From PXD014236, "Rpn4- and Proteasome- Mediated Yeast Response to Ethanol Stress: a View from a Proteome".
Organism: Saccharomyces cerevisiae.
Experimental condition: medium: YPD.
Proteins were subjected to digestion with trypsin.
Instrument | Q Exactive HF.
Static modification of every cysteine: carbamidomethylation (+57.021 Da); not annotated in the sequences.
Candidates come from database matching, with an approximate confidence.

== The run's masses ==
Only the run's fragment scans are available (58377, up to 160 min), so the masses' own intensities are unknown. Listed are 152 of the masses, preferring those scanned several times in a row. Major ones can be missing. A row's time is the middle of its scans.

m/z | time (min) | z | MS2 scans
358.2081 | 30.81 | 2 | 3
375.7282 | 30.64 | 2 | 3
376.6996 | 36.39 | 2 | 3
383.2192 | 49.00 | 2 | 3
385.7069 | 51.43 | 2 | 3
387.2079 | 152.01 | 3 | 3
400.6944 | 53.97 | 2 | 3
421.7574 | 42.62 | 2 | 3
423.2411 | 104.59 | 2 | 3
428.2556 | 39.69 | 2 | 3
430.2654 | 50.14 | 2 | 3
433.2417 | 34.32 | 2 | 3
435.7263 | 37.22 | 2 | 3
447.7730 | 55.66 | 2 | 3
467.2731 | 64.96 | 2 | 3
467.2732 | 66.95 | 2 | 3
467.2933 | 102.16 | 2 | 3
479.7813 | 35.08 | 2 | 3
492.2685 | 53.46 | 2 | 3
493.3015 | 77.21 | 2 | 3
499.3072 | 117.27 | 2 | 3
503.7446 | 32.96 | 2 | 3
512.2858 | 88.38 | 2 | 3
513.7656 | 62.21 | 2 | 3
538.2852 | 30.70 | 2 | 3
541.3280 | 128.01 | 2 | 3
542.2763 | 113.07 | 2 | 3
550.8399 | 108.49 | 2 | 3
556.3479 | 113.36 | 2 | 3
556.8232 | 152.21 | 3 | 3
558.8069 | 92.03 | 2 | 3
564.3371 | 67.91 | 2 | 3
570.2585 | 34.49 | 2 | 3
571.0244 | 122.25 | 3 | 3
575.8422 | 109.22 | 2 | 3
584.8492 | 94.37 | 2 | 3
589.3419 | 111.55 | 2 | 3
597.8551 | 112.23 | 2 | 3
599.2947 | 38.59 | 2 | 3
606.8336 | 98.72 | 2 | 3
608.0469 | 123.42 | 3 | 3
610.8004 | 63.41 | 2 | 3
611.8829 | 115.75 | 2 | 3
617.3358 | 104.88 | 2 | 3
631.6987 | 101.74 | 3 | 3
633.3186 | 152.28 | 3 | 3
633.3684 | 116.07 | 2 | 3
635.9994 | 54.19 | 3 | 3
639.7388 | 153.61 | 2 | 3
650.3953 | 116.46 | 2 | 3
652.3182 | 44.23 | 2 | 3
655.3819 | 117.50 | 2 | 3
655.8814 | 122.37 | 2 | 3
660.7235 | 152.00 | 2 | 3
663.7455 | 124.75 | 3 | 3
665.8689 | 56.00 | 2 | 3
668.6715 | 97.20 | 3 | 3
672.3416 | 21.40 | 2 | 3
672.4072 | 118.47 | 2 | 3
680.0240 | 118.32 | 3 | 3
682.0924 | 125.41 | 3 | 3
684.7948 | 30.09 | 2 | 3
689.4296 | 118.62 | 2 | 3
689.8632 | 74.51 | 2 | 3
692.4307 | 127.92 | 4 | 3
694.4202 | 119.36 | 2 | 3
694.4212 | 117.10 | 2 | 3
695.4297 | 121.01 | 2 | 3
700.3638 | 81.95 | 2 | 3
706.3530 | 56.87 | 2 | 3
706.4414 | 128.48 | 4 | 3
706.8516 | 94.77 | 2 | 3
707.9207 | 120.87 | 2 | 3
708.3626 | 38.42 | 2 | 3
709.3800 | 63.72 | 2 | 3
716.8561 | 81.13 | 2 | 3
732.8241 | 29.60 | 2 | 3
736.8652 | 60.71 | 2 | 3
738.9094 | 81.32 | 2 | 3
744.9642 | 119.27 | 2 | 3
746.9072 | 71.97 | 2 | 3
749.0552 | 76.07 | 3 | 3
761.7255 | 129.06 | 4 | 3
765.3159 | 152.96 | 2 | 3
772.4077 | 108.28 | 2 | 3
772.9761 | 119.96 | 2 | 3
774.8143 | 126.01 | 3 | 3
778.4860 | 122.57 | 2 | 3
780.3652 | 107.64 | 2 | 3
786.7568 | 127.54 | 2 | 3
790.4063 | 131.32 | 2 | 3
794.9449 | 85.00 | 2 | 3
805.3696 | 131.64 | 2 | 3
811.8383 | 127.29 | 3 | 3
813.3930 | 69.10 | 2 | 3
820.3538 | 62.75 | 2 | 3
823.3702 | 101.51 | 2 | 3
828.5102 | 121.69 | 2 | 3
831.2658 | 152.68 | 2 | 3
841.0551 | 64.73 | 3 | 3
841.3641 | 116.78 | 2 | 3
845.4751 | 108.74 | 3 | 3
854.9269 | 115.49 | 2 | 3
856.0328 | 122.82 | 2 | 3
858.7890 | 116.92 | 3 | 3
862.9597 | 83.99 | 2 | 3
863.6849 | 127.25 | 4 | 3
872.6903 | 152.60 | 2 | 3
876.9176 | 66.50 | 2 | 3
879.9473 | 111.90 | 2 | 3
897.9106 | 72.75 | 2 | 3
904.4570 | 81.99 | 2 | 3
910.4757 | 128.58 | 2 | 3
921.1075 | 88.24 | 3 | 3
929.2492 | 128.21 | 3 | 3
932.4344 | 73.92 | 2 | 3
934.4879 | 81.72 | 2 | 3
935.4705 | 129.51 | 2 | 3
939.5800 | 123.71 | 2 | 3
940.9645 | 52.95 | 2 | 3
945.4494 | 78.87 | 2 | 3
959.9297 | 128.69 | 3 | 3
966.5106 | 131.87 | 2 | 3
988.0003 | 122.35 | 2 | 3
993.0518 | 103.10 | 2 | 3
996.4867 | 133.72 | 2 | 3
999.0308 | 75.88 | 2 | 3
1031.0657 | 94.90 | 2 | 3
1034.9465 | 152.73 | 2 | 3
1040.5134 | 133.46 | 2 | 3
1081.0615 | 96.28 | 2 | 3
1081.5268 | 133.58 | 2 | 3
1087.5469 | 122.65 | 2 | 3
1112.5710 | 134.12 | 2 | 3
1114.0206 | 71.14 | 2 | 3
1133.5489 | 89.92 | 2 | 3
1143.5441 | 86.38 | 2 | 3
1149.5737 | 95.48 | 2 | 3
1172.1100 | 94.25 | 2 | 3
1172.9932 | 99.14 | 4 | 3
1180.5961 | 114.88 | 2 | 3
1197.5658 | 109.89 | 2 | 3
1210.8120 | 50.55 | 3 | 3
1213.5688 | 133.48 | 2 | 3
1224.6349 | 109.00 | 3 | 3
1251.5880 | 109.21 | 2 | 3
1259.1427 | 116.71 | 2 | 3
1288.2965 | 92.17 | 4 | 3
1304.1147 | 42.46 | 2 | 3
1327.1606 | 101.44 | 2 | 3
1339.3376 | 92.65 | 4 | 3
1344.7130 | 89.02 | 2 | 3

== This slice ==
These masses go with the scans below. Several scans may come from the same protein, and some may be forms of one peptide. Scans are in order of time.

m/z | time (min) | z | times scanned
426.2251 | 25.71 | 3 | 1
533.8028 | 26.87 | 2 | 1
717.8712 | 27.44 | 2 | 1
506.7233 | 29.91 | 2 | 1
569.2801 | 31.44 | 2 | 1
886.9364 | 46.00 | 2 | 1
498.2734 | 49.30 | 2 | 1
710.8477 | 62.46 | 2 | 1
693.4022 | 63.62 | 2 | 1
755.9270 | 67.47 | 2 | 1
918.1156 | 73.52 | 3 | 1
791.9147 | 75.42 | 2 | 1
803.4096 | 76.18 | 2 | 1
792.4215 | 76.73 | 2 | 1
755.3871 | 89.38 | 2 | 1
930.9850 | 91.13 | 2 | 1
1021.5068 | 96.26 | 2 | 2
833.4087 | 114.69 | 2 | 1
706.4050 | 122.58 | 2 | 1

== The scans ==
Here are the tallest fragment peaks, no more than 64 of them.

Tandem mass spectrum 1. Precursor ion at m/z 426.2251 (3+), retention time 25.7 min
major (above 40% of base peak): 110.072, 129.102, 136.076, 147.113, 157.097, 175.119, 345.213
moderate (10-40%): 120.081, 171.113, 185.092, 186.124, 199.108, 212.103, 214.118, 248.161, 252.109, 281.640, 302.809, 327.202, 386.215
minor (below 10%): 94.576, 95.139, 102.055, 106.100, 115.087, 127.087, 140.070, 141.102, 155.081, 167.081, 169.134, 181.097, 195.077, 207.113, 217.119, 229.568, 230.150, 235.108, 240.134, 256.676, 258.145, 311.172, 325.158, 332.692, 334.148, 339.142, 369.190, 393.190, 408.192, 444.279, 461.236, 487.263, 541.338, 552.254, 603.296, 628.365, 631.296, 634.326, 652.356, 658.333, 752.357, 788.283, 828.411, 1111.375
Top hit: SPNVNHSPVPTK (confidence 0.99)
Assignments:
147.11 y1
248.16 y2
345.21 y3
444.28 y4
541.34 y5
628.37 y6
185.09 b2
325.16 b6++
129.10 y1-H2O
230.15 y2-H2O
327.20 y3-H2O
167.08 b2-H2O
631.30 b6-H2O
408.19 b8-H2O++
157.10 a2
311.17 int. PNV
339.14 int. NHS
110.07 immonium H

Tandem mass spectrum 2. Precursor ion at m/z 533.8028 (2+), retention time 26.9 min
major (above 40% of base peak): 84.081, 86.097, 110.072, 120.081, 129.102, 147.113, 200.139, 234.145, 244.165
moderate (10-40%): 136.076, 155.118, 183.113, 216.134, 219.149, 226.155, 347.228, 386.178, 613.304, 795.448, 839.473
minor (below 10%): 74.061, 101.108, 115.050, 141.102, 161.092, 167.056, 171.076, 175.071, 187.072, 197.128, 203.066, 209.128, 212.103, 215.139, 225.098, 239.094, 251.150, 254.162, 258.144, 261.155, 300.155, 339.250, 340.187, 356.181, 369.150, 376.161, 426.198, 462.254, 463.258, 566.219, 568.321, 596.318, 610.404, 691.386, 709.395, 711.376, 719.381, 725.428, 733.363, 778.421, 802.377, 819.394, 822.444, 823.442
Top hit: NINDRPIPK (confidence 0.99)
Assignments:
147.11 y1
244.17 y2
610.40 y5
725.43 y6
839.47 y7
613.30 b5
823.44 b7
129.10 y1-H2O
226.16 y2-H2O
822.44 y7-NH3
200.14 a2
795.45 a7
386.18 int. NDR
84.08 immonium K-NH3
86.10 immonium L/I
101.11 immonium K

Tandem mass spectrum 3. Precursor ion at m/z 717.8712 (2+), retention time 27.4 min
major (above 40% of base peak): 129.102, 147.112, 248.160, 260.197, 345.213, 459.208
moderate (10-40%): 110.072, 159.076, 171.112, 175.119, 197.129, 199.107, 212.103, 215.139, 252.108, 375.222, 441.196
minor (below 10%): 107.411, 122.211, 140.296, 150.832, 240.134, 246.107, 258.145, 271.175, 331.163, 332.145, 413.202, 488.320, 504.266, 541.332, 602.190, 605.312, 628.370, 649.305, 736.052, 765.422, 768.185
Relative to scan 1, this peptide measures about 158.07 Da heavier. The peaks in common include that scan's y1, y2, y3, y5 and y6.
Top hit: SASPNVNHSPVPTK (confidence 0.99)
Assignments:
147.11 y1
248.16 y2
345.21 y3
541.33 y5
628.37 y6
765.42 y7
159.08 b2
246.11 b3
129.10 y1-H2O
649.31 int. PNVNHS
110.07 immonium H

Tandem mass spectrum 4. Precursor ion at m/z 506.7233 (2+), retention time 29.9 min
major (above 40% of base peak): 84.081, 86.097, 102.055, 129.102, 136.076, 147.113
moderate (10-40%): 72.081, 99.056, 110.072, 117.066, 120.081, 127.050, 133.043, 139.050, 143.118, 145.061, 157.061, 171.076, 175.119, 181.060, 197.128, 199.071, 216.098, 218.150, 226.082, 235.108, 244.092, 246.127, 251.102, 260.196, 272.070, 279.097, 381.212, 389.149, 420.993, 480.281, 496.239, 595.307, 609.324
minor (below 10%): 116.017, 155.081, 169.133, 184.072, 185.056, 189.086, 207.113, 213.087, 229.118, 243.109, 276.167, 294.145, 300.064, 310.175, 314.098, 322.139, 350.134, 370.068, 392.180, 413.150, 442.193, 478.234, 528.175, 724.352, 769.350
Top hit: NECIDYAK (confidence 0.99)
Assignments:
147.11 y1
218.15 y2
381.21 y3
496.24 y4
609.32 y5
769.35 y6
244.09 b2
129.10 y1-H2O
478.23 y4-H2O
226.08 b2-H2O
216.10 a2
350.13 int. DYA
389.15 int. CID
392.18 int. IDY
84.08 immonium K-NH3
86.10 immonium L/I
102.06 immonium E
133.04 immonium C(cam)
136.08 immonium Y

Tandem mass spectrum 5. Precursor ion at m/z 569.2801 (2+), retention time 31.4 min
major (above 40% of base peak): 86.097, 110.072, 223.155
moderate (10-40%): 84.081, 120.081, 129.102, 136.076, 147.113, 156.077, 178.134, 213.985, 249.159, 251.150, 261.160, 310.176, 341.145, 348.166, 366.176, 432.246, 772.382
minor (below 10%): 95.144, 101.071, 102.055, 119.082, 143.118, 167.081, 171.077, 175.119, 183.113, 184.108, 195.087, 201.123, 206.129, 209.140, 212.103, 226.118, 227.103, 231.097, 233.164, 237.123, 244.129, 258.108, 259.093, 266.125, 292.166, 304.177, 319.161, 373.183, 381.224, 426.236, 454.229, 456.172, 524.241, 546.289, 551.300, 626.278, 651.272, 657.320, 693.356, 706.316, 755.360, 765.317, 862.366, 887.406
Top hit: HIDPENLGDK (confidence 0.99)
Assignments:
147.11 y1
319.16 y3
432.25 y4
546.29 y5
772.38 y7
887.41 y8
251.15 b2
366.18 b3
706.32 b6
129.10 y1-H2O
244.13 y2-H2O
657.32 y6-H2O
755.36 y7-NH3
348.17 b3-H2O
223.16 a2
227.10 int. PE
341.15 int. PEN
454.23 int. PENL
456.17 int. DPEN
626.28 int. PENLGD
84.08 immonium K-NH3
86.10 immonium L/I
102.06 immonium E
110.07 immonium H

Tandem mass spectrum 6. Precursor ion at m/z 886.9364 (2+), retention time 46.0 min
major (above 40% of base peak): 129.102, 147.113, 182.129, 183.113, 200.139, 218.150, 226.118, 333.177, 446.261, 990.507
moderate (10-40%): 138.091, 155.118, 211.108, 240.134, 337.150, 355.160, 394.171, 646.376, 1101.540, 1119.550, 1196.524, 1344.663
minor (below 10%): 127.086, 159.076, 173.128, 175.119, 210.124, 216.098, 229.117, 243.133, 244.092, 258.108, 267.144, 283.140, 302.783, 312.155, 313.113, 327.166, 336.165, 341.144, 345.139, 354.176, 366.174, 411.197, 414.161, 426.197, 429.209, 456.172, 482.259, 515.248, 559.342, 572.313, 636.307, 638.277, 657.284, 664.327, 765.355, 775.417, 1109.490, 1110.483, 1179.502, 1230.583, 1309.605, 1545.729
Top hit: QVGSGPQETNESLIDAK (confidence 0.99)
Assignments:
147.11 y1
218.15 y2
333.18 y3
446.26 y4
559.34 y5
646.38 y6
775.42 y7
990.51 y9
1119.55 y10
1344.66 y12
1545.73 y15
429.21 b5
129.10 y1-H2O
1101.54 y10-H2O
1230.58 y11-NH3
664.33 y12-NH3++
210.12 b2-H2O
211.11 b2-NH3
267.14 b3-H2O
354.18 b4-H2O
355.16 b4-NH3
411.20 b5-H2O
636.31 b7-H2O
765.36 b8-H2O
1109.49 b11-H2O
1196.52 b12-H2O
1309.61 b13-H2O
200.14 a2
216.10 int. TN
226.12 int. PQ
229.12 int. ID
244.09 int. NE
258.11 int. QE
283.14 int. GPQ
345.14 int. ETN

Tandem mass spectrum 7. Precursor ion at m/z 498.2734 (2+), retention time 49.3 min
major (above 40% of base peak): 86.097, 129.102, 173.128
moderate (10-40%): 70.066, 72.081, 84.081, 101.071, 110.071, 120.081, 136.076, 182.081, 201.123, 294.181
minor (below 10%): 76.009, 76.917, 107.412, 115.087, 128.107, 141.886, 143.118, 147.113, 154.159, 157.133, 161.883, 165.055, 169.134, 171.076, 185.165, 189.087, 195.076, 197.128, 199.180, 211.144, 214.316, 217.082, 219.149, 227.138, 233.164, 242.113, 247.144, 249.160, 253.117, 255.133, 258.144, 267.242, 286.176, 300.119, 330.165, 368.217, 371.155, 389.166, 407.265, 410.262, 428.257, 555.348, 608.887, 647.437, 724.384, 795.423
Top hit: TVATSELFK (confidence 0.55)
Assignments:
147.11 y1
294.18 y2
407.27 y3
724.38 y6
795.42 y7
201.12 b2
129.10 y1-H2O
173.13 a2
171.08 int. TS-H2O
189.09 int. TS
217.08 int. SE
330.17 int. SEL
389.17 int. ATSE
72.08 immonium V
84.08 immonium K-NH3
86.10 immonium L/I
120.08 immonium F

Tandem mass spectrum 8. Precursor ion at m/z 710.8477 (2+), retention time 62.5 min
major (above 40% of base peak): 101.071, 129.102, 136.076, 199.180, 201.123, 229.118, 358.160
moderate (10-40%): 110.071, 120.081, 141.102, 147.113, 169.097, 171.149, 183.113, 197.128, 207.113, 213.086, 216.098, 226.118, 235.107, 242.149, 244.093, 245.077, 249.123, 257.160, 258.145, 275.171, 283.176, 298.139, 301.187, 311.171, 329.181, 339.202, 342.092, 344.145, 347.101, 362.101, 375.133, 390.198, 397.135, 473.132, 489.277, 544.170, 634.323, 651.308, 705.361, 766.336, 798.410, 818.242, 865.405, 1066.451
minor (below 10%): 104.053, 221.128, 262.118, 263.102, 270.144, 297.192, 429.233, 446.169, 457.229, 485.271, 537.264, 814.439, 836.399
Top hit: LDEVVVDNFDQK (confidence 0.99)
Assignments:
147.11 y1
275.17 y2
390.20 y3
537.26 y4
651.31 y5
766.34 y6
865.41 y7
229.12 b2
358.16 b3
457.23 b4
129.10 y1-H2O
257.16 y2-H2O
258.15 y2-NH3
201.12 a2
429.23 a4
344.15 int. DEV
101.07 immonium Q
120.08 immonium F

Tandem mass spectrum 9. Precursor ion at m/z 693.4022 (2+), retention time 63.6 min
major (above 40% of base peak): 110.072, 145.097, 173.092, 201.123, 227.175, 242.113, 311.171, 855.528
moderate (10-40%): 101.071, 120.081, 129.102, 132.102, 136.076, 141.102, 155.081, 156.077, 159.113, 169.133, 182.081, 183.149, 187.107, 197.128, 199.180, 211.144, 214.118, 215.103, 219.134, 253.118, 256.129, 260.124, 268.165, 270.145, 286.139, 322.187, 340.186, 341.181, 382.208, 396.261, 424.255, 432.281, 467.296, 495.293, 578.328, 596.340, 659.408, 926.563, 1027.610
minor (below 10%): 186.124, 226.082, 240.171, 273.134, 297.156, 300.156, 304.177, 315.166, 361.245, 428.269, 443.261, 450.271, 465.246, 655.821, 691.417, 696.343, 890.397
Top hit: TASVTAPVNIATLK (confidence 0.99)
Assignments:
361.25 y3
432.28 y4
659.41 y6
855.53 y8
428.27 y8++
926.56 y9
1027.61 y10
173.09 b2
260.12 b3
129.10 y1-H2O
155.08 b2-H2O
242.11 b3-H2O
341.18 b4-H2O
145.10 a2
268.17 int. APV
270.15 int. TAP
311.17 int. PVN
382.21 int. APVN
424.26 int. PVNI
495.29 int. PVNIA
596.34 int. PVNIAT

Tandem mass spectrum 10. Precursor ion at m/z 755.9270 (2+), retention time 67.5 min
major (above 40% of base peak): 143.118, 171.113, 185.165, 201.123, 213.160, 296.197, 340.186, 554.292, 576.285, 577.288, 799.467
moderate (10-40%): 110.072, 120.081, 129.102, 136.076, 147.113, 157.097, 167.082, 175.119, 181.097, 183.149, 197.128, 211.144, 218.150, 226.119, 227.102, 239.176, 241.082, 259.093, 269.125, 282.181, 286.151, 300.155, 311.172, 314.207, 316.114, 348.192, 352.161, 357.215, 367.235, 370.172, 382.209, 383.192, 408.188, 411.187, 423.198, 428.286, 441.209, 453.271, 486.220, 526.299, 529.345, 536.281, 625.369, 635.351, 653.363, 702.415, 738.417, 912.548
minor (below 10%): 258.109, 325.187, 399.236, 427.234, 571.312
Top hit: AVEEGILPGGGTALVK (confidence 0.90)
Assignments:
147.11 y1
702.42 y8
799.47 y9
912.55 y10
171.11 b2
300.16 b3
486.22 b5
129.10 y1-H2O
411.19 b4-H2O
143.12 a2

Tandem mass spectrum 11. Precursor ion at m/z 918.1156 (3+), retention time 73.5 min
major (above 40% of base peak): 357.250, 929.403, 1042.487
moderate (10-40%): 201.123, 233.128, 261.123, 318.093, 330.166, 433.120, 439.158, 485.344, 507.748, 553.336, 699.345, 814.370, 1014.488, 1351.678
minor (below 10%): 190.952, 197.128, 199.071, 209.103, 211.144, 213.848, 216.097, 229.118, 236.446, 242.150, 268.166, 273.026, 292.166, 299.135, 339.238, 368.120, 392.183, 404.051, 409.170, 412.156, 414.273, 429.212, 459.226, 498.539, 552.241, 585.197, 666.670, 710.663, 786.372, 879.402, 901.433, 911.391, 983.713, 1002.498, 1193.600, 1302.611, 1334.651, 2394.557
Top hit: IDYVAHDDIPYVSADSDDIYKPIK (confidence 0.90)
Assignments:
357.25 y3
485.34 y4
1193.60 y10
1351.68 y12
229.12 b2
392.18 b3
699.35 b6
814.37 b7
929.40 b8
1042.49 b9
1302.61 b11
339.24 y3-H2O
1334.65 y12-NH3
911.39 b8-H2O
201.12 a2
1014.49 a9
209.10 int. AH
211.14 int. IP
233.13 int. PY-CO
261.12 int. PY
292.17 int. YK
318.09 int. DSD
368.12 int. HDD
433.12 int. DSDD
439.16 int. AHDD

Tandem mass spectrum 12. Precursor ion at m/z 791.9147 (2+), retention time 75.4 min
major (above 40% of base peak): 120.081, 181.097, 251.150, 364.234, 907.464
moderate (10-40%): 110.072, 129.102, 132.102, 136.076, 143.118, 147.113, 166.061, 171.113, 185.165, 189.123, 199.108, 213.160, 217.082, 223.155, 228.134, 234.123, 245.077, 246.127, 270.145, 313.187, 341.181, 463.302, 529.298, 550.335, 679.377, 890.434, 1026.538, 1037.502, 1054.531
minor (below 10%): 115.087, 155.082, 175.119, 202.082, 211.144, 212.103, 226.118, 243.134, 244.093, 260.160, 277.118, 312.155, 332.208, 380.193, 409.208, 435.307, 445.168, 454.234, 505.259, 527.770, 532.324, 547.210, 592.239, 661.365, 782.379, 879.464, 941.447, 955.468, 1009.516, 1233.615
Top hit: LHIVSENNFPTAAGL (confidence 0.99)
Assignments:
132.10 y1
189.12 y2
260.16 y3
529.30 y6
251.15 b2
364.23 b3
463.30 b4
550.34 b5
679.38 b6
907.46 b8
454.23 b8++
1054.53 b9
527.77 b9++
171.11 y2-H2O
313.19 y4-H2O
532.32 b5-H2O
661.37 b6-H2O
890.43 b8-NH3
1037.50 b9-NH3
223.16 a2
435.31 a4
879.46 a8
1026.54 a9
181.10 int. PT-H2O
185.17 int. IV-CO
199.11 int. PT
213.16 int. IV
217.08 int. SE
244.09 int. EN
270.15 int. PTA
341.18 int. PTAA
445.17 int. SENN
110.07 immonium H
120.08 immonium F

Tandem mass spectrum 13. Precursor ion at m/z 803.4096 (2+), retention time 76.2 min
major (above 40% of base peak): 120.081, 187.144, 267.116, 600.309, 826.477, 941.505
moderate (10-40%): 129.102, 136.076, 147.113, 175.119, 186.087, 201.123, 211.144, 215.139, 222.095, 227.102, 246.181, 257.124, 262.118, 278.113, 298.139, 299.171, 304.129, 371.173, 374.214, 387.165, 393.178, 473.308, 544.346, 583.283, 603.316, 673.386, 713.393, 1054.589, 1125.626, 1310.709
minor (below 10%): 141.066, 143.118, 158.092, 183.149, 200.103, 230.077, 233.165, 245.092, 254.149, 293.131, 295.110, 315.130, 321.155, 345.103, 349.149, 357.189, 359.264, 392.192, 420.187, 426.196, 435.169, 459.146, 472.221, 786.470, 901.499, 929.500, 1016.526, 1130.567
Top hit: TLFNNDDIEANLVK (confidence 0.99)
Assignments:
147.11 y1
246.18 y2
359.26 y3
473.31 y4
544.35 y5
673.39 y6
786.47 y7
901.50 y8
1016.53 y9
1130.57 y10
215.14 b2
129.10 y1-H2O
187.14 a2
299.17 int. ANL
315.13 int. EAN
345.10 int. NDD
459.15 int. NNDD
120.08 immonium F

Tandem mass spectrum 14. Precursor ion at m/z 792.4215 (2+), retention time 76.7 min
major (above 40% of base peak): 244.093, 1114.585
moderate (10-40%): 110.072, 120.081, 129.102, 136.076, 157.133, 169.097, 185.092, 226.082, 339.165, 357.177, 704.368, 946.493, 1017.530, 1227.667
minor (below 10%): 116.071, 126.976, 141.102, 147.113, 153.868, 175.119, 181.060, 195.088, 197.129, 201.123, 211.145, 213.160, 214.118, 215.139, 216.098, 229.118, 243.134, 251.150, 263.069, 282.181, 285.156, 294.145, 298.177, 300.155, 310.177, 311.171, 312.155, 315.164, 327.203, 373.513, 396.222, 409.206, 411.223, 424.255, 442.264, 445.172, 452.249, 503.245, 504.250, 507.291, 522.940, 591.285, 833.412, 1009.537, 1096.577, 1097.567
Top hit: QDILPALEISNQSR (confidence 0.99)
Assignments:
175.12 y1
504.25 y4
591.29 y5
704.37 y6
833.41 y7
946.49 y8
1017.53 y9
1114.59 y10
1227.67 y11
244.09 b2
357.18 b3
1096.58 y10-H2O
1097.57 y10-NH3
226.08 b2-H2O
339.17 b3-H2O
452.25 b4-H2O
216.10 a2
141.10 int. PA-CO
169.10 int. PA
201.12 int. IS
211.15 int. LP
215.14 int. LE-CO
229.12 int. DI
243.13 int. LE
282.18 int. LPA
315.16 int. ISN
411.22 int. PALE

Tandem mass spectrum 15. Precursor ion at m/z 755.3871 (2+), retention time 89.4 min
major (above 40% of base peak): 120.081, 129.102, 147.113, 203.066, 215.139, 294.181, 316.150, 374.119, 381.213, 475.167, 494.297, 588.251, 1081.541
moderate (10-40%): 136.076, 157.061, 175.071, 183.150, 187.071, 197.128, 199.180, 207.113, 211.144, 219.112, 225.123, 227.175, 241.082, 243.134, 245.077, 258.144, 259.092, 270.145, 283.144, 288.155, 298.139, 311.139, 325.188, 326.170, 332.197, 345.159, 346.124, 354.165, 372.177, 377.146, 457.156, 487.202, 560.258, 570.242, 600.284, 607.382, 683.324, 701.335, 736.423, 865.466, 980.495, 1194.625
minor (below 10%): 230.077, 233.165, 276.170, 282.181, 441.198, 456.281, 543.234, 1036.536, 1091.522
Top hit: SDILTDEEILSFK (confidence 0.99)
Assignments:
147.11 y1
294.18 y2
381.21 y3
494.30 y4
607.38 y5
736.42 y6
865.47 y7
980.50 y8
1081.54 y9
1194.63 y10
203.07 b2
316.15 b3
129.10 y1-H2O
276.17 y2-H2O
298.14 b3-H2O
175.07 a2
288.16 a3
197.13 int. LT-H2O
199.18 int. IL-CO
215.14 int. LT
225.12 int. EI-H2O
227.18 int. IL
241.08 int. EE-H2O
243.13 int. EI
245.08 int. DE
259.09 int. EE
346.12 int. TDE
354.17 int. EEI-H2O
372.18 int. EEI
374.12 int. DEE
475.17 int. TDEE
487.20 int. DEEI
120.08 immonium F

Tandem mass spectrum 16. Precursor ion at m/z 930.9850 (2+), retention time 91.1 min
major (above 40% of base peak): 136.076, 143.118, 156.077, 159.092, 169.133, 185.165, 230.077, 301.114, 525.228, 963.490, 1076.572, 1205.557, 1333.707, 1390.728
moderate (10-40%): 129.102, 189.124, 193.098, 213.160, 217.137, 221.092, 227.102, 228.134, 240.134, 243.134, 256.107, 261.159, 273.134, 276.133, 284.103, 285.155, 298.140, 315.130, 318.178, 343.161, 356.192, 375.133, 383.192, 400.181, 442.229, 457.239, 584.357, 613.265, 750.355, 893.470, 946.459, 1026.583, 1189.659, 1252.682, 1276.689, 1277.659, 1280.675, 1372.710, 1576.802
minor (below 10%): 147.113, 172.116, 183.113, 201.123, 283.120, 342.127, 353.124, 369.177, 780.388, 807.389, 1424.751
Top hit: GLNWGGSLIRPEATGYGL (confidence 0.99)
Assignments:
189.12 y2
807.39 y8
963.49 y9
1076.57 y10
1189.66 y11
1276.69 y12
1333.71 y13
1390.73 y14
1576.80 y15
285.16 b3
1280.68 b12
946.46 y9-NH3
1372.71 y14-H2O
893.47 y17-H2O++
143.12 a2
1252.68 a12
298.14 int. PEA
136.08 immonium Y
159.09 immonium W

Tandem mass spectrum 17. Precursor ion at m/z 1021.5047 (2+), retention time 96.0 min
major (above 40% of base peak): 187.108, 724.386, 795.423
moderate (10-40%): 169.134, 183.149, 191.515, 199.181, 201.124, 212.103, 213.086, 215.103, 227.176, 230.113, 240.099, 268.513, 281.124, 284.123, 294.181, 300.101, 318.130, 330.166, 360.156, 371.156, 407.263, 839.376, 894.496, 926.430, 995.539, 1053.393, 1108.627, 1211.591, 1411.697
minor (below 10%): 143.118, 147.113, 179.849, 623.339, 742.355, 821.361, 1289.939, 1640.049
Top hit: DVSSTQGMQLTVATSELFK (confidence 0.99)
Assignments:
147.11 y1
294.18 y2
407.26 y3
623.34 y5
724.39 y6
795.42 y7
894.50 y8
995.54 y9
1108.63 y10
215.10 b2
284.12 b3-H2O
371.16 b4-H2O
187.11 a2
201.12 int. TV
212.10 int. TQ-H2O
230.11 int. TQ
318.13 int. TSE
330.17 int. SEL

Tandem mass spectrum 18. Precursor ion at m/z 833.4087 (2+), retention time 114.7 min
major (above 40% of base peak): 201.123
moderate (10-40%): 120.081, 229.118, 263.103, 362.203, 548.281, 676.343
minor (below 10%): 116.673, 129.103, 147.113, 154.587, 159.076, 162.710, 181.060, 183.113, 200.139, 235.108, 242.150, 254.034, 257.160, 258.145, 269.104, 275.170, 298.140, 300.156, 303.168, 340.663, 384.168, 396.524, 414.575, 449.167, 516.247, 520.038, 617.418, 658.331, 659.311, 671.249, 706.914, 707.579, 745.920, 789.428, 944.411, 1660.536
Top hit: DLSDFDALLQWSQK (confidence 0.99)
Assignments:
147.11 y1
275.17 y2
362.20 y3
548.28 y4
676.34 y5
789.43 y6
229.12 b2
129.10 y1-H2O
257.16 y2-H2O
258.15 y2-NH3
658.33 y5-H2O
659.31 y5-NH3
298.14 b3-H2O
201.12 a2
235.11 int. DF-CO
242.15 int. LQ
263.10 int. DF
300.16 int. DAL
449.17 int. DFDA
120.08 immonium F

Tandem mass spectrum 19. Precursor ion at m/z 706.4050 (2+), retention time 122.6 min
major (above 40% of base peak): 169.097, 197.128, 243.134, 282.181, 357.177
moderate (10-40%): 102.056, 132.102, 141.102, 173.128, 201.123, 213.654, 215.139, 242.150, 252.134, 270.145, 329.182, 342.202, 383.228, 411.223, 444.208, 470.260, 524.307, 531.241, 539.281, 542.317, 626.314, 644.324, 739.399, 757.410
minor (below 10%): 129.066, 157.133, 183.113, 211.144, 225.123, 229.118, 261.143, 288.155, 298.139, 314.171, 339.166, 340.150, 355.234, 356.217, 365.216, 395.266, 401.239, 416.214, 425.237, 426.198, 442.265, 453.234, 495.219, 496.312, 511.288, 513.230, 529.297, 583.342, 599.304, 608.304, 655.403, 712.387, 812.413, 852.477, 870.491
Top hit: ISSIQDILPALEI (confidence 0.99)
Assignments:
132.10 y1
261.14 y2
542.32 y5
655.40 y6
201.12 b2
288.16 b3
401.24 b4
529.30 b5
644.32 b6
757.41 b7
870.49 b8
243.13 y2-H2O
356.22 y3-H2O
524.31 y5-H2O
183.11 b2-H2O
270.15 b3-H2O
383.23 b4-H2O
511.29 b5-H2O
626.31 b6-H2O
739.40 b7-H2O
852.48 b8-H2O
173.13 a2
282.18 int. LPA
314.17 int. ALE
329.18 int. SIQ
342.20 int. DIL
357.18 int. IQD
395.27 int. ILPA
411.22 int. PALE
416.21 int. SSIQ
444.21 int. SIQD
470.26 int. IQDI
102.06 immonium E

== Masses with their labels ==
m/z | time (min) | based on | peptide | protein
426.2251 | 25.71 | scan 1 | SPNVNHSPVPTK | CDC3
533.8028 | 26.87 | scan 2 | NINDRPIPK | YOL098C
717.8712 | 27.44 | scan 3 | SASPNVNHSPVPTK | CDC3
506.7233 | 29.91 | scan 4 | NECIDYAK | GDH1
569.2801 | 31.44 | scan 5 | HIDPENLGDK | YOL098C
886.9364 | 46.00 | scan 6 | QVGSGPQETNESLIDAK | MVD1
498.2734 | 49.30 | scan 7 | TVATSELFK (uncertain) | MVD1, if the peptide is right
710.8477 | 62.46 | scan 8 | LDEVVVDNFDQK | HSP60
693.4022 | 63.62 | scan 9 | TASVTAPVNIATLK | MVD1
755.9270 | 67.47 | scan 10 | AVEEGILPGGGTALVK | HSP60
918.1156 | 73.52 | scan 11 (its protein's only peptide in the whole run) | IDYVAHDDIPYVSADSDDIYKPIK | PCT1 (rests on one peptide)
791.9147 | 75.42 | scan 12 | LHIVSENNFPTAAGL | MVD1
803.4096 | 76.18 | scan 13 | TLFNNDDIEANLVK | CDC3
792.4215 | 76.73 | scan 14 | QDILPALEISNQSR | HSP60
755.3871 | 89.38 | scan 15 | SDILTDEEILSFK | CDC3
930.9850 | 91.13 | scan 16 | GLNWGGSLIRPEATGYGL | GDH1
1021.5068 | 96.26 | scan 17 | DVSSTQGMQLTVATSELFK | MVD1
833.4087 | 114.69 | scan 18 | DLSDFDALLQWSQK | YOL098C
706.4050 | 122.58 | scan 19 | ISSIQDILPALEI | HSP60

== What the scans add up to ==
- Scans 1, 3, 13 and 15: 4 peptides of Cell division control protein 3 (CDC3, P32457). These scans cover residues 138-151, 288-300 and 501-514 of its 520 residues.
- Scans 2, 5 and 18: 3 peptides of Uncharacterized protein YOL098C (YOL098C, Q12496). These scans cover residues 138-147, 421-434 and 496-504 of its 1037 residues.
- Scans 4 and 16: 2 peptides of NADP-specific glutamate dehydrogenase 1 (GDH1, P07262). These scans cover residues 180-197 and 412-419 of its 454 residues.
- Scans 6, 9, 12 and 17: 4 peptides of Diphosphomevalonate decarboxylase (MVD1, P32377). These scans cover residues 5-18, 104-118, 205-223 and 374-390 of its 396 residues. Scan 7 may belong here too.
- Scans 8, 10, 14 and 19: 4 peptides of Heat shock protein 60, mitochondrial (HSP60, P19882). These scans cover residues 248-265, 428-443 and 448-459 of its 572 residues.